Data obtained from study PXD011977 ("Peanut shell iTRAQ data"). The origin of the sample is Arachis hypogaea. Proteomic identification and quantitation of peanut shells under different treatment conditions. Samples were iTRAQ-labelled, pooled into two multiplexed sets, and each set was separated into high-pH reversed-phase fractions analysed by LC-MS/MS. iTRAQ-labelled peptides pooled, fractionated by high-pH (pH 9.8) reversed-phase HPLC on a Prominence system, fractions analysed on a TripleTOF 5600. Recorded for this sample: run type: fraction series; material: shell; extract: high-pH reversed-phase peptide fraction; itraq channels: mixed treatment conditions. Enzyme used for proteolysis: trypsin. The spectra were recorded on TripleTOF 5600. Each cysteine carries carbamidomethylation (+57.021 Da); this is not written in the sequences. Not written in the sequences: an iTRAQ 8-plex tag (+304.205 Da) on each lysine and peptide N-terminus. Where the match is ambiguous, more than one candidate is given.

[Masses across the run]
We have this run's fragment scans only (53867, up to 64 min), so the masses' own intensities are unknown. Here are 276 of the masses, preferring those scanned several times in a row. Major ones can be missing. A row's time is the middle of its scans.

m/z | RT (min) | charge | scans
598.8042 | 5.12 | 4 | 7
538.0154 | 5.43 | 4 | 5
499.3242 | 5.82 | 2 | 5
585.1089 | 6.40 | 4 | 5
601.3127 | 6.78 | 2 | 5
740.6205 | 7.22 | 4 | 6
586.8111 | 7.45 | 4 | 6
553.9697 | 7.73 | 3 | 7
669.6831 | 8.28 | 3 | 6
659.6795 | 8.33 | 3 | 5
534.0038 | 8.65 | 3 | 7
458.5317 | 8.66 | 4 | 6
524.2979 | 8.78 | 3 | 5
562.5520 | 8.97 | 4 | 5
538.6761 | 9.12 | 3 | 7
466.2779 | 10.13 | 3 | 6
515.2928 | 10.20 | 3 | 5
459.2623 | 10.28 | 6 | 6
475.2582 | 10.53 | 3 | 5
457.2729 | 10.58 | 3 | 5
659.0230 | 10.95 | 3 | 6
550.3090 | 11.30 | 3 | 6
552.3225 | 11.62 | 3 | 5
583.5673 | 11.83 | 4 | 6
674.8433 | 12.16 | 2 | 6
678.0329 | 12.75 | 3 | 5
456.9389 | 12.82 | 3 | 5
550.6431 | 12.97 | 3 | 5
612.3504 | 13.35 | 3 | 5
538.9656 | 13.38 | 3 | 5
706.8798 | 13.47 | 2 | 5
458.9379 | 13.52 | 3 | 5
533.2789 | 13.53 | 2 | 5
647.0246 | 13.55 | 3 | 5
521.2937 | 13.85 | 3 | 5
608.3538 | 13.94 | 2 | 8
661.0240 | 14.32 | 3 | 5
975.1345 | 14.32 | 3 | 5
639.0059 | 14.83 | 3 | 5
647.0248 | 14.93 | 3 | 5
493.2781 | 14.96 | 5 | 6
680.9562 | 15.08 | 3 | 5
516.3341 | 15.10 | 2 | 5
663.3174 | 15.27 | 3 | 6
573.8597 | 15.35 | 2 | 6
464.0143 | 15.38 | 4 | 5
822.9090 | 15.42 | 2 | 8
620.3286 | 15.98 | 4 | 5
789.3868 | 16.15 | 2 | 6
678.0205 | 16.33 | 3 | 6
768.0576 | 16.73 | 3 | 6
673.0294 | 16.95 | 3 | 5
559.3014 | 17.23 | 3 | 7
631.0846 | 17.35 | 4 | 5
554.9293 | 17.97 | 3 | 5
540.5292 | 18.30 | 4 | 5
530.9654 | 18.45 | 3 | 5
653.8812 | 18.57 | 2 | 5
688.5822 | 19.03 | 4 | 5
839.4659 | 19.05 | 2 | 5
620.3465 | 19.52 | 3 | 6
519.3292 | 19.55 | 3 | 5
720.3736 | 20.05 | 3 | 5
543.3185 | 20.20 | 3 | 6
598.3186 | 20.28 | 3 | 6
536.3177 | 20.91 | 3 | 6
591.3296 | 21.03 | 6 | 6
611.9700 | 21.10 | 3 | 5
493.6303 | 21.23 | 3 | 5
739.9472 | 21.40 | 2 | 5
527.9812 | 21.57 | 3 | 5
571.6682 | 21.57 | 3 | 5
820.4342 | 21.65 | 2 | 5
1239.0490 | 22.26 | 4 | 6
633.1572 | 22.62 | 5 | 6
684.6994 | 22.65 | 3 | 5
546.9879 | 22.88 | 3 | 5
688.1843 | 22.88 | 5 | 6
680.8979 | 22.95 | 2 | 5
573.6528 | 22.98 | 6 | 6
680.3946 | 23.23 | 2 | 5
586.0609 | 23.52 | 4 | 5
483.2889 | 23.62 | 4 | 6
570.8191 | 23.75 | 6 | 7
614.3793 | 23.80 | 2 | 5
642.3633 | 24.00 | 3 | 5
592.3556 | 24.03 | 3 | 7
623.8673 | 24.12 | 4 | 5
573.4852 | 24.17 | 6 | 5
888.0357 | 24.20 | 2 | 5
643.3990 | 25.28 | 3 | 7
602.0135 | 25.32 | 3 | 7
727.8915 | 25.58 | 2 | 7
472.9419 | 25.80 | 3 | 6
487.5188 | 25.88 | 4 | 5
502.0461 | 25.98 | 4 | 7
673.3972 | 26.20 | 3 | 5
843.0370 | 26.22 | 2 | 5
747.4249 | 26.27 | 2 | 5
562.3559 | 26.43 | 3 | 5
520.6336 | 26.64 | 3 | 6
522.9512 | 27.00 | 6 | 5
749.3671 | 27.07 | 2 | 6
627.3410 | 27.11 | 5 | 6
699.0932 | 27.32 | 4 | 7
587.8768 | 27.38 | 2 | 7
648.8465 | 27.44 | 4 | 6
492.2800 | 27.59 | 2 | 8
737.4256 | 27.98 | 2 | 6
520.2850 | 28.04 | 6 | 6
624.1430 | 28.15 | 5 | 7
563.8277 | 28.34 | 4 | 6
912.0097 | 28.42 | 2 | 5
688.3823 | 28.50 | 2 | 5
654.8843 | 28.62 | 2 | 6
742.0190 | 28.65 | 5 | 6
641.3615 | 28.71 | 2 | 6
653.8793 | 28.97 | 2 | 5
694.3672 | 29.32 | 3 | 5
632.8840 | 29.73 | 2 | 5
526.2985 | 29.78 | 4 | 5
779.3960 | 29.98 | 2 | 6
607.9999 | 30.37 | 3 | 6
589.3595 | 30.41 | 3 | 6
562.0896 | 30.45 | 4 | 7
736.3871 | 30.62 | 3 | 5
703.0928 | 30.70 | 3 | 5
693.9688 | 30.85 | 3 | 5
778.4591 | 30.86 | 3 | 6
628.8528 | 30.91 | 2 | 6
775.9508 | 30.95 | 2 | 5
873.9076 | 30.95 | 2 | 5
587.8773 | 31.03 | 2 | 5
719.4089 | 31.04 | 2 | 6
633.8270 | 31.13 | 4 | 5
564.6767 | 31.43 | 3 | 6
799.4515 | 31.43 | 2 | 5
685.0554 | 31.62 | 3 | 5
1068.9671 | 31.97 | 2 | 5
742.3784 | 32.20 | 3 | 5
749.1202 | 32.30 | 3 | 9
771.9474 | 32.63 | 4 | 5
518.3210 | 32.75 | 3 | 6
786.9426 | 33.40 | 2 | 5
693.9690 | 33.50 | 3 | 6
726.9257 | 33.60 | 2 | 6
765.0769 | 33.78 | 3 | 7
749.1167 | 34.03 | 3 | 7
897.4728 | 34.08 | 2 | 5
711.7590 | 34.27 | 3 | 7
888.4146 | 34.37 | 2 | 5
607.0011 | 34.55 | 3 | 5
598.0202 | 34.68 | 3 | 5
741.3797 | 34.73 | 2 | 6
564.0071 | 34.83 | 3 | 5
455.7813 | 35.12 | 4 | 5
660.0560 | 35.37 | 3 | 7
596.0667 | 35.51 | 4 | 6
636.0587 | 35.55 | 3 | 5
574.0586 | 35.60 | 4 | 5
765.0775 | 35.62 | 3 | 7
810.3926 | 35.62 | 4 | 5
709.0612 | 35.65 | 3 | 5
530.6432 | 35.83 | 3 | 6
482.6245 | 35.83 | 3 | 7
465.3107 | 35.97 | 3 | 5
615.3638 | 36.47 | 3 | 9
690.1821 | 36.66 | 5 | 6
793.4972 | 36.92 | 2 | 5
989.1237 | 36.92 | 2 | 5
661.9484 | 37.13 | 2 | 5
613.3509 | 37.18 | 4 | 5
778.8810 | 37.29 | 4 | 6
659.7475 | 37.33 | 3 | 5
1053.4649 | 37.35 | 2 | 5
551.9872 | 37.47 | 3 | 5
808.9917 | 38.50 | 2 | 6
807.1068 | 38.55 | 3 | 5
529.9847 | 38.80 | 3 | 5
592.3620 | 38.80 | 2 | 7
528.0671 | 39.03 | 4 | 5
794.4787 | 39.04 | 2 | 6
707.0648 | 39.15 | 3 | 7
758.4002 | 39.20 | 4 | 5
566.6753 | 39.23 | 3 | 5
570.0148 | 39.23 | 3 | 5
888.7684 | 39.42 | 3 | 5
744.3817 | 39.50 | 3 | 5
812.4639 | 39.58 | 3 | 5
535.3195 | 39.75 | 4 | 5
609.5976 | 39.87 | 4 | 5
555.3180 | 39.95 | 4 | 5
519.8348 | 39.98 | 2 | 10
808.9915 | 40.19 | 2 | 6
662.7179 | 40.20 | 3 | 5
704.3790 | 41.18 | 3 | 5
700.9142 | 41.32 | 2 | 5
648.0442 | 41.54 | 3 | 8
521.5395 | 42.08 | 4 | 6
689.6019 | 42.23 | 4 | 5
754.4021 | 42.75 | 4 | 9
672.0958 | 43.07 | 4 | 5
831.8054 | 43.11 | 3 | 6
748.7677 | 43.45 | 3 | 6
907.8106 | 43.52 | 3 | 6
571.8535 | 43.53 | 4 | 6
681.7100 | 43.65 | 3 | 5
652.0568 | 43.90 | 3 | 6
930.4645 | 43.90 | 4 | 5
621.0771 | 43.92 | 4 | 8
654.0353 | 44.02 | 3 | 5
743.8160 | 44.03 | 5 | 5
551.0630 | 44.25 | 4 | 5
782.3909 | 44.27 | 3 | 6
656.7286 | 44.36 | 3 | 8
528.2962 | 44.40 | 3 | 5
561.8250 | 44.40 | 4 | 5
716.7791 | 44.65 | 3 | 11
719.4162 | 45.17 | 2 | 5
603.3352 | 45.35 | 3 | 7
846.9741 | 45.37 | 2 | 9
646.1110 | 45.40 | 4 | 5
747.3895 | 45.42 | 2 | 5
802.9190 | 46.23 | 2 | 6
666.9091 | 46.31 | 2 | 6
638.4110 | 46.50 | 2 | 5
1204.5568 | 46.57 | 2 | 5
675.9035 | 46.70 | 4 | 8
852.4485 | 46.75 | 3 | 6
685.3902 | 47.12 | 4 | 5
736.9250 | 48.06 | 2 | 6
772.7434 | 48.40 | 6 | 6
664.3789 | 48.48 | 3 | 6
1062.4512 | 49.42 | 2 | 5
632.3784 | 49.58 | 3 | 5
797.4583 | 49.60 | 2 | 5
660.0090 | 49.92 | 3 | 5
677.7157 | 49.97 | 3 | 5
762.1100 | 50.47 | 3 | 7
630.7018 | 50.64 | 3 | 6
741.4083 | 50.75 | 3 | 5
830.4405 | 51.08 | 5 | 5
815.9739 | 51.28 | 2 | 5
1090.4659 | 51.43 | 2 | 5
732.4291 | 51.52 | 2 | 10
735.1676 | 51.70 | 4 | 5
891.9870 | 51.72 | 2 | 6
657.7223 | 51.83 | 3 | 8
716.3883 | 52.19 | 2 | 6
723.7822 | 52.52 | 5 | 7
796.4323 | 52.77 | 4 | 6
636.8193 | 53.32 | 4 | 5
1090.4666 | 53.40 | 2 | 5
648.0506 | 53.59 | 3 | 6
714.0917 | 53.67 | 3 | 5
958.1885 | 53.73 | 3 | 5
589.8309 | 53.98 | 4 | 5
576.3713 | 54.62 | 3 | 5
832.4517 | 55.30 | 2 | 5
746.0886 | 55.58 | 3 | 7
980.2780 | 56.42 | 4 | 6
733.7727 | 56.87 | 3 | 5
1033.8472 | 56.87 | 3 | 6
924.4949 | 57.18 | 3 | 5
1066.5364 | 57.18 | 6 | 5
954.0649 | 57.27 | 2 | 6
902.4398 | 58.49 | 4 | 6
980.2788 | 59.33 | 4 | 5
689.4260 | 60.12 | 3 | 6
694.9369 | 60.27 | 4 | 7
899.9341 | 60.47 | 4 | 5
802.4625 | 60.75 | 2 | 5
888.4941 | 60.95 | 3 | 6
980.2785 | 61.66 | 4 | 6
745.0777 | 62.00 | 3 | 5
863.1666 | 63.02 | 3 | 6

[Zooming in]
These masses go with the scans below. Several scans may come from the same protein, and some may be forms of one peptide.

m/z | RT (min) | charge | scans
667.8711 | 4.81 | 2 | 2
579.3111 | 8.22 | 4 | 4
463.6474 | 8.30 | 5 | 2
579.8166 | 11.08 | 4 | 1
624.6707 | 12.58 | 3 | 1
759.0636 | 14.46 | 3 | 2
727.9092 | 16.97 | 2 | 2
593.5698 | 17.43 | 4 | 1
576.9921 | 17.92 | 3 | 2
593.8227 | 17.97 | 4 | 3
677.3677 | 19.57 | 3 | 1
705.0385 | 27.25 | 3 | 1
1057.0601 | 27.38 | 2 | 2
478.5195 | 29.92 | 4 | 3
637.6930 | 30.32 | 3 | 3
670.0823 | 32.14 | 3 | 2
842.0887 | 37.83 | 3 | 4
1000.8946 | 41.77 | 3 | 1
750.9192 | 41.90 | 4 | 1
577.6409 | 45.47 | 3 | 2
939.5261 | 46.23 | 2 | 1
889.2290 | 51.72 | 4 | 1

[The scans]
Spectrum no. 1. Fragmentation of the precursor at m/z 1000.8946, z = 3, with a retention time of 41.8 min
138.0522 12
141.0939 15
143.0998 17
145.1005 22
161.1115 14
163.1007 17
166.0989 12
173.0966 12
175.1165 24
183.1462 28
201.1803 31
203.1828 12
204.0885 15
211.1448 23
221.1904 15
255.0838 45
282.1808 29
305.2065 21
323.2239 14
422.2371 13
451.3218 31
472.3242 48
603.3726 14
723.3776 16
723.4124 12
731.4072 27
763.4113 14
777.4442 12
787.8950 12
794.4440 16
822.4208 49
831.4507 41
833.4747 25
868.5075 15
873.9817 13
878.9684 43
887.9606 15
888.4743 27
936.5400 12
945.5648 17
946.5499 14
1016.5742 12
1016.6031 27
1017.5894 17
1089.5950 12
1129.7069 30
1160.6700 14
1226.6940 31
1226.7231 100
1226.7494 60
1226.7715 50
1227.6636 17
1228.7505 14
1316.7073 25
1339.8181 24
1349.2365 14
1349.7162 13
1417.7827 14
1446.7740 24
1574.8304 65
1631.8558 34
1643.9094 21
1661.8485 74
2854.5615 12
Peak labels: 175.1165 -> y1+ | 472.3242 -> y4+ | 731.4072 -> y7+ | 1016.5742 -> y10+ | 1226.7231 -> y12+ | 1339.8181 -> y13+ | 831.4507 -> y23+++ | 794.4440 -> b4+ | 1316.7073 -> b9+ | 723.3776 -> b10++ | 1574.8304 -> b11+ | 787.8950 -> b11++ | 1661.8485 -> b12+ | 887.9606 -> b13++ | 822.4208 -> b12-H2O++ | 878.9684 -> b13-H2O++ | 282.1808 -> internal PIA
Candidate: GFERPSPIQEESIPIALTGSDILAR
Confidence in the match: 90%
Protein: RNA helicase (Ahy_B04g071986, A0A444ZM60)

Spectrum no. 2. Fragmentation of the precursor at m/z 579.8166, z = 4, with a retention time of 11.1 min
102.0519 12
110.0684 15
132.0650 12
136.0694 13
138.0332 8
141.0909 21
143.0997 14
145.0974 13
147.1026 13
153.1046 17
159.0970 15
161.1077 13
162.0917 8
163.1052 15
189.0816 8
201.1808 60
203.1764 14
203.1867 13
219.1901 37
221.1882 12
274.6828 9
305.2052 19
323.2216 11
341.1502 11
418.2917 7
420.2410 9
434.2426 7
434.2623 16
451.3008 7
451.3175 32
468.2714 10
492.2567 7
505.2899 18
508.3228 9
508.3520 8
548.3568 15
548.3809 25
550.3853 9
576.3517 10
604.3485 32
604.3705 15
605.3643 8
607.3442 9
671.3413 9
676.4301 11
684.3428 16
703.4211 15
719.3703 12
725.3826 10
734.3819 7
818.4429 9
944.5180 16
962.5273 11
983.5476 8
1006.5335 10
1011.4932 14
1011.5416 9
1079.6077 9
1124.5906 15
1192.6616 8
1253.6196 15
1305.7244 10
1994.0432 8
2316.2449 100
Peak labels: 451.3175 -> y1+ | 1192.6616 -> y8+ | 1305.7244 -> y9+ | 468.2714 -> b1+ | 1011.4932 -> b5+ | 1124.5906 -> b6+ | 1253.6196 -> b7+ | 684.3428 -> b8++ | 605.3643 -> y3-H2O+ | 607.3442 -> b2-NH3+
Candidate: YREEELENLRGDGK
Confidence in the match: 90%
Protein: Lipoxygenase (LOX7_G2, A0A0D4CI32)

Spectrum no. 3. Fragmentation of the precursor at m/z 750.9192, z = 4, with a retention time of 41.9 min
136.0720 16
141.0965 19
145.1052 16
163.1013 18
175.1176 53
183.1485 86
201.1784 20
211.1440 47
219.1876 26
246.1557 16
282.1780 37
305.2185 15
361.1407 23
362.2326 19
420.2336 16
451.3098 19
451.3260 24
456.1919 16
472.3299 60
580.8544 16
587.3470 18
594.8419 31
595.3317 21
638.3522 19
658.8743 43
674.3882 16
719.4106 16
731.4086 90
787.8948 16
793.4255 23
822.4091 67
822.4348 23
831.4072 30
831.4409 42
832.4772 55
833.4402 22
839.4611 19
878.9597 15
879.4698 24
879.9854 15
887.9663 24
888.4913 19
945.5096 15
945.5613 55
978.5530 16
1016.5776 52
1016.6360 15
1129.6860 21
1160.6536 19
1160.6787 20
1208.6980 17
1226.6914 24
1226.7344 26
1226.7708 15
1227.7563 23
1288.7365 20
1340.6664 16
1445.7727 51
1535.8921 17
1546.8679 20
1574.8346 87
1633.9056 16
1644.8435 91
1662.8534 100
Same neutral mass as scan 1, at another charge and at about the same time. The peaks in common include scan 1's b11+, b11++, b13++, y1+, y4+, y7+ and y10+.
Peak labels: 175.1176 -> y1+ | 246.1557 -> y2+ | 472.3299 -> y4+ | 587.3470 -> y5+ | 674.3882 -> y6+ | 731.4086 -> y7+ | 1016.5776 -> y10+ | 1226.6914 -> y12+ | 362.2326 -> b1+ | 638.3522 -> b3+ | 594.8419 -> b8++ | 658.8743 -> b9++ | 1445.7727 -> b10+ | 1574.8346 -> b11+ | 787.8948 -> b11++ | 831.4409 -> b12++ | 887.9663 -> b13++ | 1208.6980 -> y12-H2O+ | 1644.8435 -> b12-NH3+ | 822.4091 -> b12-H2O++ | 878.9597 -> b13-H2O++ | 879.4698 -> b13-NH3++ | 183.1485 -> internal PI-CO | 211.1440 -> internal PI
Candidate: GFERPSPIQEESIPIALTGSDILAR
Confidence in the match: 99%
Protein: RNA helicase (Ahy_B04g071986, A0A444ZM60)

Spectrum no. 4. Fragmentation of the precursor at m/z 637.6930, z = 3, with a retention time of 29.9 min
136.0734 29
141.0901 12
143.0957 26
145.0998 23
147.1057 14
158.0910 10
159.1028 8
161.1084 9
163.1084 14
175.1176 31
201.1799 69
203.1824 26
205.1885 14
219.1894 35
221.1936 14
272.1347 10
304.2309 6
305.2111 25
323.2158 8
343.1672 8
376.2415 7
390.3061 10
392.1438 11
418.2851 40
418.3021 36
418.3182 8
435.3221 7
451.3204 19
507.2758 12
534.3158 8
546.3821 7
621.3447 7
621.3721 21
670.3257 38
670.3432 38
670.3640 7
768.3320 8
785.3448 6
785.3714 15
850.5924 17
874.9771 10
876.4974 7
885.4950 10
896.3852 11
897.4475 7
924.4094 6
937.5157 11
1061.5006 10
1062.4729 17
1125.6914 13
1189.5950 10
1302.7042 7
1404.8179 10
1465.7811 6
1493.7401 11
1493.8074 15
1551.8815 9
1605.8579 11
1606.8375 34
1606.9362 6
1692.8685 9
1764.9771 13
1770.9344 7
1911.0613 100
Peak labels: 175.1176 -> y1+ | 507.2758 -> y4+ | 670.3257 -> y5+ | 785.3448 -> y6+ | 1493.7401 -> y9+ | 418.3021 -> b1+ | 850.5924 -> b2+ | 621.3721 -> b5++ | 1404.8179 -> b6+ | 1551.8815 -> b7+ | 158.0910 -> y1-NH3+ | 272.1347 -> y2-NH3+ | 343.1672 -> y3-NH3+ | 768.3320 -> y6-NH3+ | 896.3852 -> y7-H2O+ | 1605.8579 -> b8-NH3+ | 390.3061 -> a1+ | 1911.0613 -> parent+ | 392.1438 -> internal FED | 136.0734 -> imm(Y) | 305.2111 -> tag ion
Candidate: LKFEDYFANR
Confidence in the match: 99%
Protein: E1 ubiquitin-activating enzyme (Ahy_A07g032472, A0A445C6Y4)

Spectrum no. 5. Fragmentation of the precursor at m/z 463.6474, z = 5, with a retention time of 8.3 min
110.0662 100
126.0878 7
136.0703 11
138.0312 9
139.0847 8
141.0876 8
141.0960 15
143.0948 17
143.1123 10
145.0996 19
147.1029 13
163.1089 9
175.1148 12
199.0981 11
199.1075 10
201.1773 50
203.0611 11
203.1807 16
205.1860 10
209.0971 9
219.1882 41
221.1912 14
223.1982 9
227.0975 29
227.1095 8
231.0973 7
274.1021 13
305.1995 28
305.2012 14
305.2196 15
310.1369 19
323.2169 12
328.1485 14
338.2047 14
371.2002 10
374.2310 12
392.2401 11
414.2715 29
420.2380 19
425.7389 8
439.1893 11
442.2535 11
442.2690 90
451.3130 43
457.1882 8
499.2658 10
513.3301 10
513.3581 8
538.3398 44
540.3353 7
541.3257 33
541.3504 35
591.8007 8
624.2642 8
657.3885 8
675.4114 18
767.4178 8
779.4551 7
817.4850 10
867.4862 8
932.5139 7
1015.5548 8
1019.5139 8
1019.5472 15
Peak labels: 451.3130 -> y1+ | 538.3398 -> y2+ | 675.4114 -> y3+ | 338.2047 -> y3++ | 817.4850 -> y5+ | 932.5139 -> y6+ | 1019.5472 -> y7+ | 442.2690 -> b1+ | 541.3504 -> b2+ | 499.2658 -> b6++ | 591.8007 -> b8++ | 657.3885 -> y3-H2O+ | 425.7389 -> b5-H2O++ | 414.2715 -> a1+ | 274.1021 -> internal SDA | 310.1369 -> internal PET-H2O | 328.1485 -> internal PET
Candidate: HVPETEQGLSDAAHSK
Confidence in the match: 99%
Protein: Semialdehyde dehydrogenase NAD-binding domain-containing protein (Ahy_A10g049498, A0A445B796)

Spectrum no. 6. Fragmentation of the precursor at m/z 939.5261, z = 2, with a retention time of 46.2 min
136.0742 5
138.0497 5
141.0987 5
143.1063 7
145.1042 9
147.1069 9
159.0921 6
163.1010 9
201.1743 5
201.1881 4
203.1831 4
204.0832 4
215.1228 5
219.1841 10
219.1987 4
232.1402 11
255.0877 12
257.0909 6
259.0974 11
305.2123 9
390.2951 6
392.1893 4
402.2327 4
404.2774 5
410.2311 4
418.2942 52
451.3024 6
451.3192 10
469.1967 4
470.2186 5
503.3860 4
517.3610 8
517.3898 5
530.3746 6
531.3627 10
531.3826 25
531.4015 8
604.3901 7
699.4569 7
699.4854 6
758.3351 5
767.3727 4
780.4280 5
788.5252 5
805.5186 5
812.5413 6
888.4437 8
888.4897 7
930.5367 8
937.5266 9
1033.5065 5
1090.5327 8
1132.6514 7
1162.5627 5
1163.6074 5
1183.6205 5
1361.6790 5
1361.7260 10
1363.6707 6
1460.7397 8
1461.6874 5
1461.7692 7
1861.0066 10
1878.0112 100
Peak labels: 232.1402 -> y2+ | 888.4437 -> y9+ | 1090.5327 -> y11+ | 1361.6790 -> y14+ | 1460.7397 -> y15+ | 418.2942 -> b1+ | 517.3610 -> b2+ | 604.3901 -> b3+ | 788.5252 -> b5+ | 758.3351 -> y8-NH3+ | 699.4569 -> b4-H2O+ | 390.2951 -> a1+ | 1878.0112 -> parent+ | 305.2123 -> tag ion
Candidate: LVSIASDINGSLGDGR
Confidence in the match: 90%
Protein: E1 ubiquitin-activating enzyme (Ahy_A07g032472, A0A445C6Y4)

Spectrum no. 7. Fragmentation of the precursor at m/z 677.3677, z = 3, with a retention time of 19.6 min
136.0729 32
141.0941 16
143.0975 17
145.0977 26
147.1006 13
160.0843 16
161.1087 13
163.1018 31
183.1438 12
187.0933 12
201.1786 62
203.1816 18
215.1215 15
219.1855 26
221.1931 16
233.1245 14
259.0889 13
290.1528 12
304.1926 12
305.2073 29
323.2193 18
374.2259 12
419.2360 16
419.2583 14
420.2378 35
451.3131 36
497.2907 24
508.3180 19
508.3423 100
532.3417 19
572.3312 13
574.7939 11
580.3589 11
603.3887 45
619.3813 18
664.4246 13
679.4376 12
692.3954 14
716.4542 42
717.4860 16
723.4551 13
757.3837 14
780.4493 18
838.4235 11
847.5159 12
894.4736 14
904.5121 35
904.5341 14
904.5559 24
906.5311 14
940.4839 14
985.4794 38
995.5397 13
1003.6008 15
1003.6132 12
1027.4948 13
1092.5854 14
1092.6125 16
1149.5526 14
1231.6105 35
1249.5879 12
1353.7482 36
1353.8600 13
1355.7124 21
Peak labels: 451.3131 -> y1+ | 508.3423 -> y2+ | 780.4493 -> y5+ | 940.4839 -> y6+ | 1027.4948 -> y7+ | 419.2583 -> b1+ | 532.3417 -> b2+ | 603.3887 -> b3+ | 716.4542 -> b4+ | 847.5159 -> b5+ | 904.5121 -> b6+ | 1003.6008 -> b7+ | 619.3813 -> y3-NH3+
Candidate: NLALMGVSCGSQGK
Confidence in the match: 99%
Protein: E1 ubiquitin-activating enzyme (Ahy_A07g032472, A0A445C6Y4)

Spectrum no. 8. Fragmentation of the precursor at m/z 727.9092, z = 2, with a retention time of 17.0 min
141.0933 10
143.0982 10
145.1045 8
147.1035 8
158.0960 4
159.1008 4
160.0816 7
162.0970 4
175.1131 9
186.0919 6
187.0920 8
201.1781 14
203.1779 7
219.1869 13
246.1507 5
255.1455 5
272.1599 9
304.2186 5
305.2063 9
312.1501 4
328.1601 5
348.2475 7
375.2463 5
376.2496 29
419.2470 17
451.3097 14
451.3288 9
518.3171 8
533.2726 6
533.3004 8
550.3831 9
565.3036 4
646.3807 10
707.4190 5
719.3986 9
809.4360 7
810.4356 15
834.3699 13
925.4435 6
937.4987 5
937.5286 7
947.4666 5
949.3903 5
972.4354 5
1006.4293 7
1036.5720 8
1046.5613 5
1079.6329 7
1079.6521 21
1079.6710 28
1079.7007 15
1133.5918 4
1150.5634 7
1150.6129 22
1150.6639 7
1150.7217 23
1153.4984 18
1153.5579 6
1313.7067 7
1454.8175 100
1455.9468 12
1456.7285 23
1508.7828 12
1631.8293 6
Peak labels: 565.3036 -> y5+ | 809.4360 -> y7+ | 937.4987 -> y8+ | 1036.5720 -> y9+ | 518.3171 -> b2+ | 646.3807 -> b3+ | 719.3986 -> parent-NH3++ | 1454.8175 -> parent+
Candidate: NVQPFVAGYR
Confidence in the match: 55%
Protein: amidophosphoribosyltransferase (Ahy_A03g016364, A0A445E319), if the peptide is right

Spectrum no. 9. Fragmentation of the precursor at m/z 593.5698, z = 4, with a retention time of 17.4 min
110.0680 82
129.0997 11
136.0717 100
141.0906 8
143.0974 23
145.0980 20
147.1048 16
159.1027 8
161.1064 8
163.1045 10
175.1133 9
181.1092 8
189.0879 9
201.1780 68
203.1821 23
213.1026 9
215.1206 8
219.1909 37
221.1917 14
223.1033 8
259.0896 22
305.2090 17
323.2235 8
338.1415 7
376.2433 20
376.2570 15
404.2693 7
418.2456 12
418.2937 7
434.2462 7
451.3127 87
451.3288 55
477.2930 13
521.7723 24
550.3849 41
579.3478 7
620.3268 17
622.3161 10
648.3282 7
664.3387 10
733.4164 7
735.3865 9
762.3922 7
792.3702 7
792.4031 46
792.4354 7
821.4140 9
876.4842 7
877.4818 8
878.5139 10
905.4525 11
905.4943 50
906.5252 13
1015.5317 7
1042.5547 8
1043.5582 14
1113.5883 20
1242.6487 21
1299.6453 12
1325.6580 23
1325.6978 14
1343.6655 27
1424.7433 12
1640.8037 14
Peak labels: 451.3127 -> y1+ | 550.3849 -> y2+ | 376.2433 -> b1+ | 477.2930 -> b2+ | 735.3865 -> b4+ | 792.4031 -> b5+ | 905.4943 -> b6+ | 1042.5547 -> b7+ | 521.7723 -> b7++ | 1113.5883 -> b8+ | 1242.6487 -> b9+ | 1343.6655 -> b10+ | 1325.6580 -> b10-H2O+ | 1424.7433 -> b11-H2O+ | 1640.8037 -> b13-H2O+
Candidate: ATEEGIHAETVESYVK
Confidence in the match: 99%
Protein: Uncharacterized protein (Ahy_A01g003836, A0A445EU15)

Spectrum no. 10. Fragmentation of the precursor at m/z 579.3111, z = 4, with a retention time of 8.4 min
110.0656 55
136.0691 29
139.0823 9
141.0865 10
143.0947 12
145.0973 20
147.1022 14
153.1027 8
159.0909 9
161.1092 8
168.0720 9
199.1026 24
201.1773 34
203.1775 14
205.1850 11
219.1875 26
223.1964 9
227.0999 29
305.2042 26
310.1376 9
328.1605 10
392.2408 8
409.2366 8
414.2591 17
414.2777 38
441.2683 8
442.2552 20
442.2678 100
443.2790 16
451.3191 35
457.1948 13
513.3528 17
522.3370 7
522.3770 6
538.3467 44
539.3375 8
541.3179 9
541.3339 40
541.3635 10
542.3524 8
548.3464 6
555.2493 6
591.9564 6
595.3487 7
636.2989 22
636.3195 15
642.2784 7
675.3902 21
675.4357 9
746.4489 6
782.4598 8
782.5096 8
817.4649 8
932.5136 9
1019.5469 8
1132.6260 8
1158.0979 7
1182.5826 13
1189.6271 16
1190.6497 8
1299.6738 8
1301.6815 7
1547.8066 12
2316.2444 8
The same neutral mass as scan 5, in a different charge state and at about the same time. Shared peaks include that scan's b1+, y1+, y2+, y6+ and y7+.
Peak labels: 451.3191 -> y1+ | 538.3467 -> y2+ | 746.4489 -> y4+ | 932.5136 -> y6+ | 1019.5469 -> y7+ | 1132.6260 -> y8+ | 1189.6271 -> y9+ | 1547.8066 -> y12+ | 442.2678 -> b1+ | 541.3339 -> b2+ | 1182.5826 -> b8+ | 1299.6738 -> y10-H2O+ | 414.2777 -> a1+ | 513.3528 -> a2+ | 457.1948 -> internal PETE
Candidate: HVPETEQGLSDAAHSK
Confidence in the match: 99%
Protein: Semialdehyde dehydrogenase NAD-binding domain-containing protein (Ahy_A10g049498, A0A445B796)

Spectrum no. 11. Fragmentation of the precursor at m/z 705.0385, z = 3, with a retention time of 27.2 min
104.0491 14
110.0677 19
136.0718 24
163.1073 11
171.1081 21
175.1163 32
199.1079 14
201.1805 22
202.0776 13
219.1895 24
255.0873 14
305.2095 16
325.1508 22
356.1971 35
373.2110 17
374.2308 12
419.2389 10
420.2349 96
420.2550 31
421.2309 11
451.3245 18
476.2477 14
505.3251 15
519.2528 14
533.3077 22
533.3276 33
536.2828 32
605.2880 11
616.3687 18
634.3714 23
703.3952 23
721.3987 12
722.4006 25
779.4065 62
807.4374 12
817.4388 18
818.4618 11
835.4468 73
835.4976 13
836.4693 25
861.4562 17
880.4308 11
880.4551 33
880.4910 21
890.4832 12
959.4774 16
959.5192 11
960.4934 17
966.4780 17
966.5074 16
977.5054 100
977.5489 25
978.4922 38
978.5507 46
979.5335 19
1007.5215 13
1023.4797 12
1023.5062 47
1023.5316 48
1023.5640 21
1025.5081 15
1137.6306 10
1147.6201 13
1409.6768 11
Peak labels: 175.1163 -> y1+ | 536.2828 -> y4+ | 779.4065 -> y7+ | 880.4551 -> y8+ | 977.5054 -> y9+ | 1147.6201 -> y11+ | 420.2349 -> b1+ | 533.3276 -> b2+ | 634.3714 -> b3+ | 721.3987 -> b4+ | 835.4468 -> b5+ | 966.4780 -> b6+ | 1023.5062 -> b7+ | 356.1971 -> y3-NH3+ | 519.2528 -> y4-NH3+ | 959.4774 -> y9-H2O+ | 960.4934 -> y9-NH3+ | 616.3687 -> b3-H2O+ | 703.3952 -> b4-H2O+ | 817.4388 -> b5-H2O+ | 505.3251 -> a2+ | 199.1079 -> internal PT
Candidate: DITSNMGLPTGSVYPTR
Confidence in the match: 99%
Protein: DNA replication licensing factor MCM3 (Ahy_A03g010419, A0A445DM54)

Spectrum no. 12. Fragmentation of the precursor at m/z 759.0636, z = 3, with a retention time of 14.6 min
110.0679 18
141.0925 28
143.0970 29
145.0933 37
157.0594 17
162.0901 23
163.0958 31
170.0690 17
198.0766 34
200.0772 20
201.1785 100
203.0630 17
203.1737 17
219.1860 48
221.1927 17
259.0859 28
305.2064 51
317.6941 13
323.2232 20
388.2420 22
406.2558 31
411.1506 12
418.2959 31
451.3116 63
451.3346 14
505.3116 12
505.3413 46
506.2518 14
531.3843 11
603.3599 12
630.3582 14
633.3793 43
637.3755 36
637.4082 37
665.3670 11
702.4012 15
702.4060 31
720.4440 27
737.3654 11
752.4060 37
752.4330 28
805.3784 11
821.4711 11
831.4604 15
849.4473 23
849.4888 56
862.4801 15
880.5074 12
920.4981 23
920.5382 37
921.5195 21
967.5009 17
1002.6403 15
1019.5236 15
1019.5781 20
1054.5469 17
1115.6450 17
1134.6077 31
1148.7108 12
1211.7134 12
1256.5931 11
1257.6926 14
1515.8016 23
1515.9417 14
Peak labels: 451.3116 -> y1+ | 637.4082 -> y2+ | 752.4330 -> y3+ | 967.5009 -> y5+ | 1054.5469 -> y6+ | 1256.5931 -> y8+ | 406.2558 -> b1+ | 633.3793 -> b3+ | 849.4473 -> b5+ | 920.4981 -> b6+ | 1019.5781 -> b7+ | 1134.6077 -> b8+ | 862.4801 -> y4-H2O+ | 702.4060 -> b4-H2O+ | 831.4604 -> b5-H2O+
Candidate: TVQSEAVDSSSQDWK
Confidence in the match: 99%
Protein: RNA helicase (Ahy_B04g071986, A0A444ZM60)

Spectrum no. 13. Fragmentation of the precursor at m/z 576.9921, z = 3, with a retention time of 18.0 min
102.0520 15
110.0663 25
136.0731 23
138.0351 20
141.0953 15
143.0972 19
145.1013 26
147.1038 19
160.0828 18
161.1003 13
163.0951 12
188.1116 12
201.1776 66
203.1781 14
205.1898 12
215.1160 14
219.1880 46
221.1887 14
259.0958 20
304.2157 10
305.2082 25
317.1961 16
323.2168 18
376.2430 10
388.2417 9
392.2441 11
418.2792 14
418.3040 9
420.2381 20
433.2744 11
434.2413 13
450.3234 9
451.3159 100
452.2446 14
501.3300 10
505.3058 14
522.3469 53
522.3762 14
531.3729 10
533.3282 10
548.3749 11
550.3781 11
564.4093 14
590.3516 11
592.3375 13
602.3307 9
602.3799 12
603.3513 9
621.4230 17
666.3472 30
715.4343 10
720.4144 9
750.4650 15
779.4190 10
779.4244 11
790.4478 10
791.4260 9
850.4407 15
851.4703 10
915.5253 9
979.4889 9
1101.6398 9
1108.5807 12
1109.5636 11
Peak labels: 451.3159 -> y1+ | 522.3469 -> y2+ | 621.4230 -> y3+ | 750.4650 -> y4+ | 452.2446 -> b1+ | 666.3472 -> b3+ | 779.4244 -> b4+ | 979.4889 -> b6+
Candidate: M[+15.9949]VDLAEEVAK
Confidence in the match: 99%
Protein: E1 ubiquitin-activating enzyme (Ahy_A07g032472, A0A445C6Y4)

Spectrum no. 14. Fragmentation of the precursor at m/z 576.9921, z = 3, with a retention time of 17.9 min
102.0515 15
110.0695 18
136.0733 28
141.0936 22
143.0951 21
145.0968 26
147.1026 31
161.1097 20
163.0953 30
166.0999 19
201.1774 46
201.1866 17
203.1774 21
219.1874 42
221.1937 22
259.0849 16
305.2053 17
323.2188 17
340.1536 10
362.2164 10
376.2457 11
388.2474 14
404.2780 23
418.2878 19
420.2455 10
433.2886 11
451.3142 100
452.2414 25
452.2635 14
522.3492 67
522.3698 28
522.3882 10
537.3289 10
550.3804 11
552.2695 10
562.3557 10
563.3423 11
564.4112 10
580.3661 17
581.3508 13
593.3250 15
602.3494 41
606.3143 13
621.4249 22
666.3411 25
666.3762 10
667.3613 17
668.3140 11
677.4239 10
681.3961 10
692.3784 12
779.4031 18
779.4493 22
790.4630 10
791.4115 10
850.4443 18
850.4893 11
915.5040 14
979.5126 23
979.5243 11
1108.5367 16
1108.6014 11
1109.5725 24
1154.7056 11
The same precursor as scan 13 and at about the same time. Shared peaks include scan 13's b1+, b3+, y1+, y2+ and y3+.
Peak labels: 451.3142 -> y1+ | 522.3492 -> y2+ | 621.4249 -> y3+ | 452.2414 -> b1+ | 666.3411 -> b3+ | 850.4443 -> b5+ | 979.5126 -> b6+ | 1108.5367 -> b7+ | 915.5040 -> b6-CH4SO+
Candidate: M[+15.9949]VDLAEEVAK
Confidence in the match: 99%
Protein: E1 ubiquitin-activating enzyme (Ahy_A07g032472, A0A445C6Y4)

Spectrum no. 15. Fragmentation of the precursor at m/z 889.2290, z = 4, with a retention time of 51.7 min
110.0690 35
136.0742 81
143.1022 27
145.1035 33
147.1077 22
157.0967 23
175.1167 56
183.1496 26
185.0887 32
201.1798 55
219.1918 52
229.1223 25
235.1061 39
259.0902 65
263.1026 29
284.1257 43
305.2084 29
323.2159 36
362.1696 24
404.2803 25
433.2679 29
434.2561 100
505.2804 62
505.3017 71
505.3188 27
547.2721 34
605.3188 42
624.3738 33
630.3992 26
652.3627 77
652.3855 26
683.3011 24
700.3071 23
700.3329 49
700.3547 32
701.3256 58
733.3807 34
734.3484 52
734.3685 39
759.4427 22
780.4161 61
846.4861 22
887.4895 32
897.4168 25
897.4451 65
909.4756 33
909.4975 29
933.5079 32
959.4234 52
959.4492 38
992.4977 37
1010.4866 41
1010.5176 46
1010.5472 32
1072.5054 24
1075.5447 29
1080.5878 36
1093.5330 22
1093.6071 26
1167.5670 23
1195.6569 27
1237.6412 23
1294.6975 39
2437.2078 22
Peak labels: no ion series assigned
Candidate: no peptide assigned

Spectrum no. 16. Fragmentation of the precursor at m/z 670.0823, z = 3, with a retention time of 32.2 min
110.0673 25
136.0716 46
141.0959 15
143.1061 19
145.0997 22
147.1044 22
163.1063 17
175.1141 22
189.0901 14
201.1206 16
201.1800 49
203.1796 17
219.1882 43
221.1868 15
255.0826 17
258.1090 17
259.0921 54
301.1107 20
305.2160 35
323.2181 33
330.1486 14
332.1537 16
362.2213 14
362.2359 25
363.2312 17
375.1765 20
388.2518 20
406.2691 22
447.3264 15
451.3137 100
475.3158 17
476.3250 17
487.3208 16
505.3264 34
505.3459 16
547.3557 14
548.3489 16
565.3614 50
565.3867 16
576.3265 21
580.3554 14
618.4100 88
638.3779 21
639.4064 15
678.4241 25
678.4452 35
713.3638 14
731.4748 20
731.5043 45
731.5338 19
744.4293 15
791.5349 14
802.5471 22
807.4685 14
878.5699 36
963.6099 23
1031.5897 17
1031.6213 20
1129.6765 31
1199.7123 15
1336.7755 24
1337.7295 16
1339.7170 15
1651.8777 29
Peak labels: 451.3137 -> y1+ | 565.3614 -> y2+ | 678.4452 -> y3+ | 791.5349 -> y4+ | 878.5699 -> y5+ | 505.3264 -> b2+ | 618.4100 -> b3+ | 731.5043 -> b4+ | 802.5471 -> b5+ | 1031.5897 -> b7+ | 487.3208 -> b2-H2O+ | 1199.7123 -> b9-H2O+
Candidate: TVLIANN[+0.9840]VSLLNK
Confidence in the match: 50%
Other possibilities: TVLIAN[+0.9840]NVSLLNK (35%)
Protein: DNA replication licensing factor MCM3 (Ahy_A03g010419, A0A445DM54)

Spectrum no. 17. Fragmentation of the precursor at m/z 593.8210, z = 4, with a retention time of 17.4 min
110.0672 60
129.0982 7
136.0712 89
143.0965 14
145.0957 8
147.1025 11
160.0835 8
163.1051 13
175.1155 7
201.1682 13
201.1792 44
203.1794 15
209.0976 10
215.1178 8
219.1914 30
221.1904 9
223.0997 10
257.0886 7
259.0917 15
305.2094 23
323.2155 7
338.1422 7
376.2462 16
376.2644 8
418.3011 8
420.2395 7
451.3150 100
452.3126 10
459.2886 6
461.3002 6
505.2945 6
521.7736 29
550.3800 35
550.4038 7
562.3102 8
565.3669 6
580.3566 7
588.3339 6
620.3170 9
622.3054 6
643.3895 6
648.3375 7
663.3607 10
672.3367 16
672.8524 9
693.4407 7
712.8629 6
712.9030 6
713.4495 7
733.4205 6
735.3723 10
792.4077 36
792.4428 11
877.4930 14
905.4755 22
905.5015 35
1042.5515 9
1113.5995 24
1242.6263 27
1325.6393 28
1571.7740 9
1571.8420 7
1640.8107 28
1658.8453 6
Peak labels: 451.3150 -> y1+ | 550.3800 -> y2+ | 713.4495 -> y3+ | 376.2462 -> b1+ | 735.3723 -> b4+ | 792.4077 -> b5+ | 905.4755 -> b6+ | 1042.5515 -> b7+ | 521.7736 -> b7++ | 1113.5995 -> b8+ | 1242.6263 -> b9+ | 672.3367 -> b10++ | 1571.7740 -> b12+ | 1658.8453 -> b13+ | 459.2886 -> b2-H2O+ | 588.3339 -> b3-H2O+ | 1325.6393 -> b10-H2O+ | 712.8629 -> b11-H2O++ | 1640.8107 -> b13-H2O+ | 877.4930 -> a6+ | 259.0917 -> internal EE | 338.1422 -> internal HAE | 305.2094 -> tag ion
Candidate: ATEEGIHAETVESYVK via the M+1 peak
Confidence in the match: 99%
Protein: Uncharacterized protein (Ahy_A01g003836, A0A445EU15)

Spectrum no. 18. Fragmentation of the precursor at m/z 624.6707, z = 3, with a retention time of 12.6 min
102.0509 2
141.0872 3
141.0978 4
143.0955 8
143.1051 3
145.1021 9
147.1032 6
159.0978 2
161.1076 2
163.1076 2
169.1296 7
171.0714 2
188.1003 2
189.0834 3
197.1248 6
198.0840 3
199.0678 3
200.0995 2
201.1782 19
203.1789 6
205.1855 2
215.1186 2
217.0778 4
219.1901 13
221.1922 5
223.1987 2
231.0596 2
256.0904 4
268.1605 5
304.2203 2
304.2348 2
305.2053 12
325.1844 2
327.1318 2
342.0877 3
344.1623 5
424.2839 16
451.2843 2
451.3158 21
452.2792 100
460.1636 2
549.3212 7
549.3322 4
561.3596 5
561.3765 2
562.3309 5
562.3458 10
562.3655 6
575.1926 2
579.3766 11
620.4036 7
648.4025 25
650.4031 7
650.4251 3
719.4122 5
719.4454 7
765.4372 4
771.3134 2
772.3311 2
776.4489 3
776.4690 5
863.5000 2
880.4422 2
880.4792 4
Peak labels: 451.3158 -> y1+ | 579.3766 -> y2+ | 650.4031 -> y3+ | 765.4372 -> y4+ | 880.4792 -> y5+ | 452.2792 -> b1+ | 549.3322 -> b2+ | 648.4025 -> b3+ | 719.4454 -> b4+ | 776.4690 -> b5+ | 863.5000 -> b6+ | 562.3458 -> y2-NH3+ | 424.2839 -> a1+ | 620.4036 -> a3+ | 231.0596 -> internal DD | 325.1844 -> internal PVAG
Candidate: FPVAGSEDDAQK
Confidence in the match: 99%
Protein: E1 ubiquitin-activating enzyme (Ahy_A07g032472, A0A445C6Y4)

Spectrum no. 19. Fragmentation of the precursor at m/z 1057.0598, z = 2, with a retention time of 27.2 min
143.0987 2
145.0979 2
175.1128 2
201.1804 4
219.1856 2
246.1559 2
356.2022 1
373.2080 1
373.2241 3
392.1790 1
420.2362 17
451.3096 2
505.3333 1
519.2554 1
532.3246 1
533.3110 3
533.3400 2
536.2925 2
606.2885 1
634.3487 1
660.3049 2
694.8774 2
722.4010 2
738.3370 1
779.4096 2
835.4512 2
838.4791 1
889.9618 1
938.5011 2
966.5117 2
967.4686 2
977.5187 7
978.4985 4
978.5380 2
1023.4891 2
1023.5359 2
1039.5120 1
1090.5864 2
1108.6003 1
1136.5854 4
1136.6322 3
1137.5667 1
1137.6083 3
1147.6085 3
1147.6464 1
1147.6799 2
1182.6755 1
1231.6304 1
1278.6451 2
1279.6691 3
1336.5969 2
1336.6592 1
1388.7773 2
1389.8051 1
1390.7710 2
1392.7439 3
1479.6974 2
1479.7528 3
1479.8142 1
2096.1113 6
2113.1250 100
The same neutral mass as scan 11, in a different charge state and at about the same time. Recurring here: scan 11's b1+, b5+, b7+, y4+, y7+, y9+ and y11+.
Peak labels: 373.2241 -> y3+ | 536.2925 -> y4+ | 779.4096 -> y7+ | 977.5187 -> y9+ | 1090.5864 -> y10+ | 1147.6085 -> y11+ | 1278.6451 -> y12+ | 1479.7528 -> y14+ | 420.2362 -> b1+ | 835.4512 -> b5+ | 1023.4891 -> b7+ | 1136.5854 -> b8+ | 519.2554 -> y4-NH3+ | 505.3333 -> a2+ | 1108.6003 -> a8+
Candidate: DITSNMGLPTGSVYPTR
Confidence in the match: 99%
Protein: DNA replication licensing factor MCM3 (Ahy_A03g010419, A0A445DM54)

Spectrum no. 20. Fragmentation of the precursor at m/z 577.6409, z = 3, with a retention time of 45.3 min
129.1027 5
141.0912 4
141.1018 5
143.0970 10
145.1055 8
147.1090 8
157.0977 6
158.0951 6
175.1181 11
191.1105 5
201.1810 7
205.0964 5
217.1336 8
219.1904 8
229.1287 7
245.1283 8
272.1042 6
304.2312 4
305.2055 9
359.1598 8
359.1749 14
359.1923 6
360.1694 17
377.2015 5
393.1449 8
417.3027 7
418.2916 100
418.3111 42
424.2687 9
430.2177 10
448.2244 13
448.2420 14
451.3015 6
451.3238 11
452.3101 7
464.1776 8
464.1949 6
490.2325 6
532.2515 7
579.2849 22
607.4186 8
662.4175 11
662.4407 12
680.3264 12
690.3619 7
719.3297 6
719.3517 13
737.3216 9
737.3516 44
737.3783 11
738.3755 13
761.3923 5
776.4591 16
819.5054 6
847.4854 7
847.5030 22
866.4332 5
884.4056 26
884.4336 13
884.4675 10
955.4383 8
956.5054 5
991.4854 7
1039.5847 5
Peak labels: 175.1181 -> y1+ | 377.2015 -> y3+ | 448.2420 -> y4+ | 579.2849 -> y5+ | 680.3264 -> y6+ | 737.3516 -> y7+ | 884.4056 -> y8+ | 955.4383 -> y9+ | 418.2916 -> b1+ | 662.4175 -> b3+ | 776.4591 -> b4+ | 847.5030 -> b5+ | 158.0951 -> y1-NH3+ | 229.1287 -> y2-NH3+ | 360.1694 -> y3-NH3+ | 719.3297 -> y7-H2O+ | 819.5054 -> a5+ | 205.0964 -> internal FG | 217.1336 -> internal PF-CO | 245.1283 -> internal PF | 359.1749 -> internal PFN
Candidate: LPFNAFGTMAMAR
Confidence in the match: 99%
Protein: peptidylprolyl isomerase (Ahy_B05g075808, A0A444Z235)

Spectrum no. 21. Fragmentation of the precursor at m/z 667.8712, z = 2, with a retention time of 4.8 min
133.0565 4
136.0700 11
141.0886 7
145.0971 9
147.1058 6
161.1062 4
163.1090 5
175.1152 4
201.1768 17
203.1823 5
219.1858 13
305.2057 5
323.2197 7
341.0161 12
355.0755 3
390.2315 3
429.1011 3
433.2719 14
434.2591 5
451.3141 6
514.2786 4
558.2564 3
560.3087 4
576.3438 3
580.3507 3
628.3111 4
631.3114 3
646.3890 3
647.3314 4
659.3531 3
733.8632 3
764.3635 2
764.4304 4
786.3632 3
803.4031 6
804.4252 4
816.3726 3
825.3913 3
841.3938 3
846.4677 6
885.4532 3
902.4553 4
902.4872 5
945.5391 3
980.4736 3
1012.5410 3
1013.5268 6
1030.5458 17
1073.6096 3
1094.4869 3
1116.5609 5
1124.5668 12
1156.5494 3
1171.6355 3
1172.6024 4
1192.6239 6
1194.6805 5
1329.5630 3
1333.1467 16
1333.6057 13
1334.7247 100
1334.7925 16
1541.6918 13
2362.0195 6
Peak labels: 560.3087 -> y5+ | 803.4031 -> y7+ | 902.4553 -> y8+ | 433.2719 -> b1+ | 646.3890 -> b3+ | 846.4677 -> b5+ | 945.5391 -> b6+ | 1073.6096 -> b7+ | 786.3632 -> y7-NH3+ | 885.4532 -> y8-NH3+ | 659.3531 -> parent-NH3++
Candidate: QVNEAVQSR
Confidence in the match: 90%
Protein: ATP-dependent Clp protease proteolytic subunit (Ahy_B03g068129, A0A445A8R5)

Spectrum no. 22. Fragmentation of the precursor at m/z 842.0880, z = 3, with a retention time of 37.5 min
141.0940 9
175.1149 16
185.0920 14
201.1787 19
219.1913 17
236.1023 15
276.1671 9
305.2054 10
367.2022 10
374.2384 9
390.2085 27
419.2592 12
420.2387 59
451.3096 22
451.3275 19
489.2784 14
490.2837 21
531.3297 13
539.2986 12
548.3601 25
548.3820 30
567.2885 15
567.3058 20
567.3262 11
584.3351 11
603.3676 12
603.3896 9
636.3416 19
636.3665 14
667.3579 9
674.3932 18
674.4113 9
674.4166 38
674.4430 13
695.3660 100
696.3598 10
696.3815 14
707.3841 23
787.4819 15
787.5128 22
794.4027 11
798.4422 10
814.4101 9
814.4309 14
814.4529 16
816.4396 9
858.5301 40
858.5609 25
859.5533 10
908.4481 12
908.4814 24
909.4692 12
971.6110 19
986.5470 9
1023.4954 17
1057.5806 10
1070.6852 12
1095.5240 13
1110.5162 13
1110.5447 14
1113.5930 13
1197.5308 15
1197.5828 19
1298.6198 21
Peak labels: 276.1671 -> y2+ | 390.2085 -> y3+ | 489.2784 -> y4+ | 636.3416 -> y5+ | 707.3841 -> y6+ | 794.4027 -> y7+ | 908.4481 -> y8+ | 1023.4954 -> y9+ | 1110.5162 -> y10+ | 1197.5308 -> y11+ | 420.2387 -> b1+ | 567.3058 -> b2+ | 695.3660 -> b3+ | 1095.5240 -> b7-H2O+
Candidate: DFQFPSSLTSSDNSAFVNTR
Confidence in the match: 99%
Protein: a variant or close relative of SHSP domain-containing protein (Ahy_A03g011517, A0A445DQZ1)

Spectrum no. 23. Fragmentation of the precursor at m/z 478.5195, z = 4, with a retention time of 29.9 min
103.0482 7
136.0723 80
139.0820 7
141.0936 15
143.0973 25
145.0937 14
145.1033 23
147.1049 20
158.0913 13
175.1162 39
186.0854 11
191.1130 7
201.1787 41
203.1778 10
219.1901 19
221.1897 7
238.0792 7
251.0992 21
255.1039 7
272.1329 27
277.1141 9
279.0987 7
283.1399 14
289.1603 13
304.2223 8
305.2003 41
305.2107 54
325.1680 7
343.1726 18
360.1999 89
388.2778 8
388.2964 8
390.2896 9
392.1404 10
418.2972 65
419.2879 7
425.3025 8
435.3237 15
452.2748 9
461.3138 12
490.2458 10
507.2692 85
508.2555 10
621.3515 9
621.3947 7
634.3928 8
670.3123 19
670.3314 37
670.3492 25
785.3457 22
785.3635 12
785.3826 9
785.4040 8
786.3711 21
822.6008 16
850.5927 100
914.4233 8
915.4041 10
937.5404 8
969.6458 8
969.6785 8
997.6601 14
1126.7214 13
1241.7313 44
The same neutral mass as scan 4, at another charge and at about the same time. Recurring here: scan 4's b1+, b2+, y1+, y4+ and y5+.
Peak labels: 175.1162 -> y1+ | 289.1603 -> y2+ | 360.1999 -> y3+ | 507.2692 -> y4+ | 670.3314 -> y5+ | 785.3635 -> y6+ | 418.2972 -> b1+ | 850.5927 -> b2+ | 997.6601 -> b3+ | 1126.7214 -> b4+ | 1241.7313 -> b5+ | 158.0913 -> y1-NH3+ | 272.1329 -> y2-NH3+ | 343.1726 -> y3-NH3+ | 490.2458 -> y4-NH3+ | 822.6008 -> a2+ | 969.6785 -> a3+ | 186.0854 -> internal AN | 279.0987 -> internal DY | 305.2107 -> tag ion
Candidate: LKFEDYFANR
Confidence in the match: 99%
Protein: E1 ubiquitin-activating enzyme (Ahy_A07g032472, A0A445C6Y4)

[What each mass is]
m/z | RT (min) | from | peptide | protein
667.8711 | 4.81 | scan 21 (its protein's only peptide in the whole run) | QVNEAVQSR | ATP-dependent Clp protease proteolytic subunit (A0A445A8R5) (rests on one peptide)
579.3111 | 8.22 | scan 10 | HVPETEQGLSDAAHSK | Semialdehyde dehydrogenase NAD-binding domain-containing protein (A0A445B796)
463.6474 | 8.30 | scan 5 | HVPETEQGLSDAAHSK | Semialdehyde dehydrogenase NAD-binding domain-containing protein (A0A445B796)
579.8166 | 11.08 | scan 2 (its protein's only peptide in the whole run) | YREEELENLRGDGK | Lipoxygenase (A0A0D4CI32) (rests on one peptide)
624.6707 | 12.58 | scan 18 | FPVAGSEDDAQK | E1 ubiquitin-activating enzyme (A0A445C6Y4)
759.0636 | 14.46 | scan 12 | TVQSEAVDSSSQDWK | RNA helicase (A0A444ZM60)
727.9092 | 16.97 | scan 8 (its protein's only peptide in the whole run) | NVQPFVAGYR (uncertain) | amidophosphoribosyltransferase (A0A445E319), if the peptide is right (rests on one peptide)
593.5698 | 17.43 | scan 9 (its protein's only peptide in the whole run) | ATEEGIHAETVESYVK | Uncharacterized protein (A0A445EU15) (rests on one peptide)
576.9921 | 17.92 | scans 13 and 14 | M[+15.9949]VDLAEEVAK | E1 ubiquitin-activating enzyme (A0A445C6Y4)
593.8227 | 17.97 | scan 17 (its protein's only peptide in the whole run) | ATEEGIHAETVESYVK via the M+1 peak | Uncharacterized protein (A0A445EU15) (rests on one peptide)
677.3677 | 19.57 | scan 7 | NLALMGVSCGSQGK | E1 ubiquitin-activating enzyme (A0A445C6Y4)
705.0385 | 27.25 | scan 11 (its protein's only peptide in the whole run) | DITSNMGLPTGSVYPTR | DNA replication licensing factor MCM3 (A0A445DM54) (rests on one peptide)
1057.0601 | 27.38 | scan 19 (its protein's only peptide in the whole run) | DITSNMGLPTGSVYPTR | DNA replication licensing factor MCM3 (A0A445DM54) (rests on one peptide)
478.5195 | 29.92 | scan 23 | LKFEDYFANR | E1 ubiquitin-activating enzyme (A0A445C6Y4)
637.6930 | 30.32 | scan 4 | LKFEDYFANR | E1 ubiquitin-activating enzyme (A0A445C6Y4)
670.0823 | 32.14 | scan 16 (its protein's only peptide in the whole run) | TVLIANN[+0.9840]VSLLNK (uncertain) | DNA replication licensing factor MCM3 (A0A445DM54) (rests on one peptide)
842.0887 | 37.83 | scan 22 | DFQFPSSLTSSDNSAFVNTR | a variant or close relative of SHSP domain-containing protein (A0A445DQZ1)
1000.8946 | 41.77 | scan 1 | GFERPSPIQEESIPIALTGSDILAR | RNA helicase (A0A444ZM60)
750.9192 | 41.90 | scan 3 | GFERPSPIQEESIPIALTGSDILAR | RNA helicase (A0A444ZM60)
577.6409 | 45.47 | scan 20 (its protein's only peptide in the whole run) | LPFNAFGTMAMAR | peptidylprolyl isomerase (A0A444Z235) (rests on one peptide)
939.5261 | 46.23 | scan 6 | LVSIASDINGSLGDGR | E1 ubiquitin-activating enzyme (A0A445C6Y4)
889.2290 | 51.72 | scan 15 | unknown | -

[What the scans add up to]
- Scans 1, 3 and 12: 2 peptides of RNA helicase (Ahy_B04g071986, A0A444ZM60). These scans cover residues 93-107 and 149-173 of its 504 residues.
- Scans 4, 6, 7, 13, 14, 18 and 23: 5 peptides of E1 ubiquitin-activating enzyme (Ahy_A07g032472, A0A445C6Y4). These scans cover residues 479-506, 616-629, 843-852 and 1143-1152 of its 1186 residues.
- Scans 11, 16 and 19: 2 peptides of DNA replication licensing factor MCM3 (Ahy_A03g010419, A0A445DM54). These scans cover residues 156-172 and 253-265 of its 776 residues.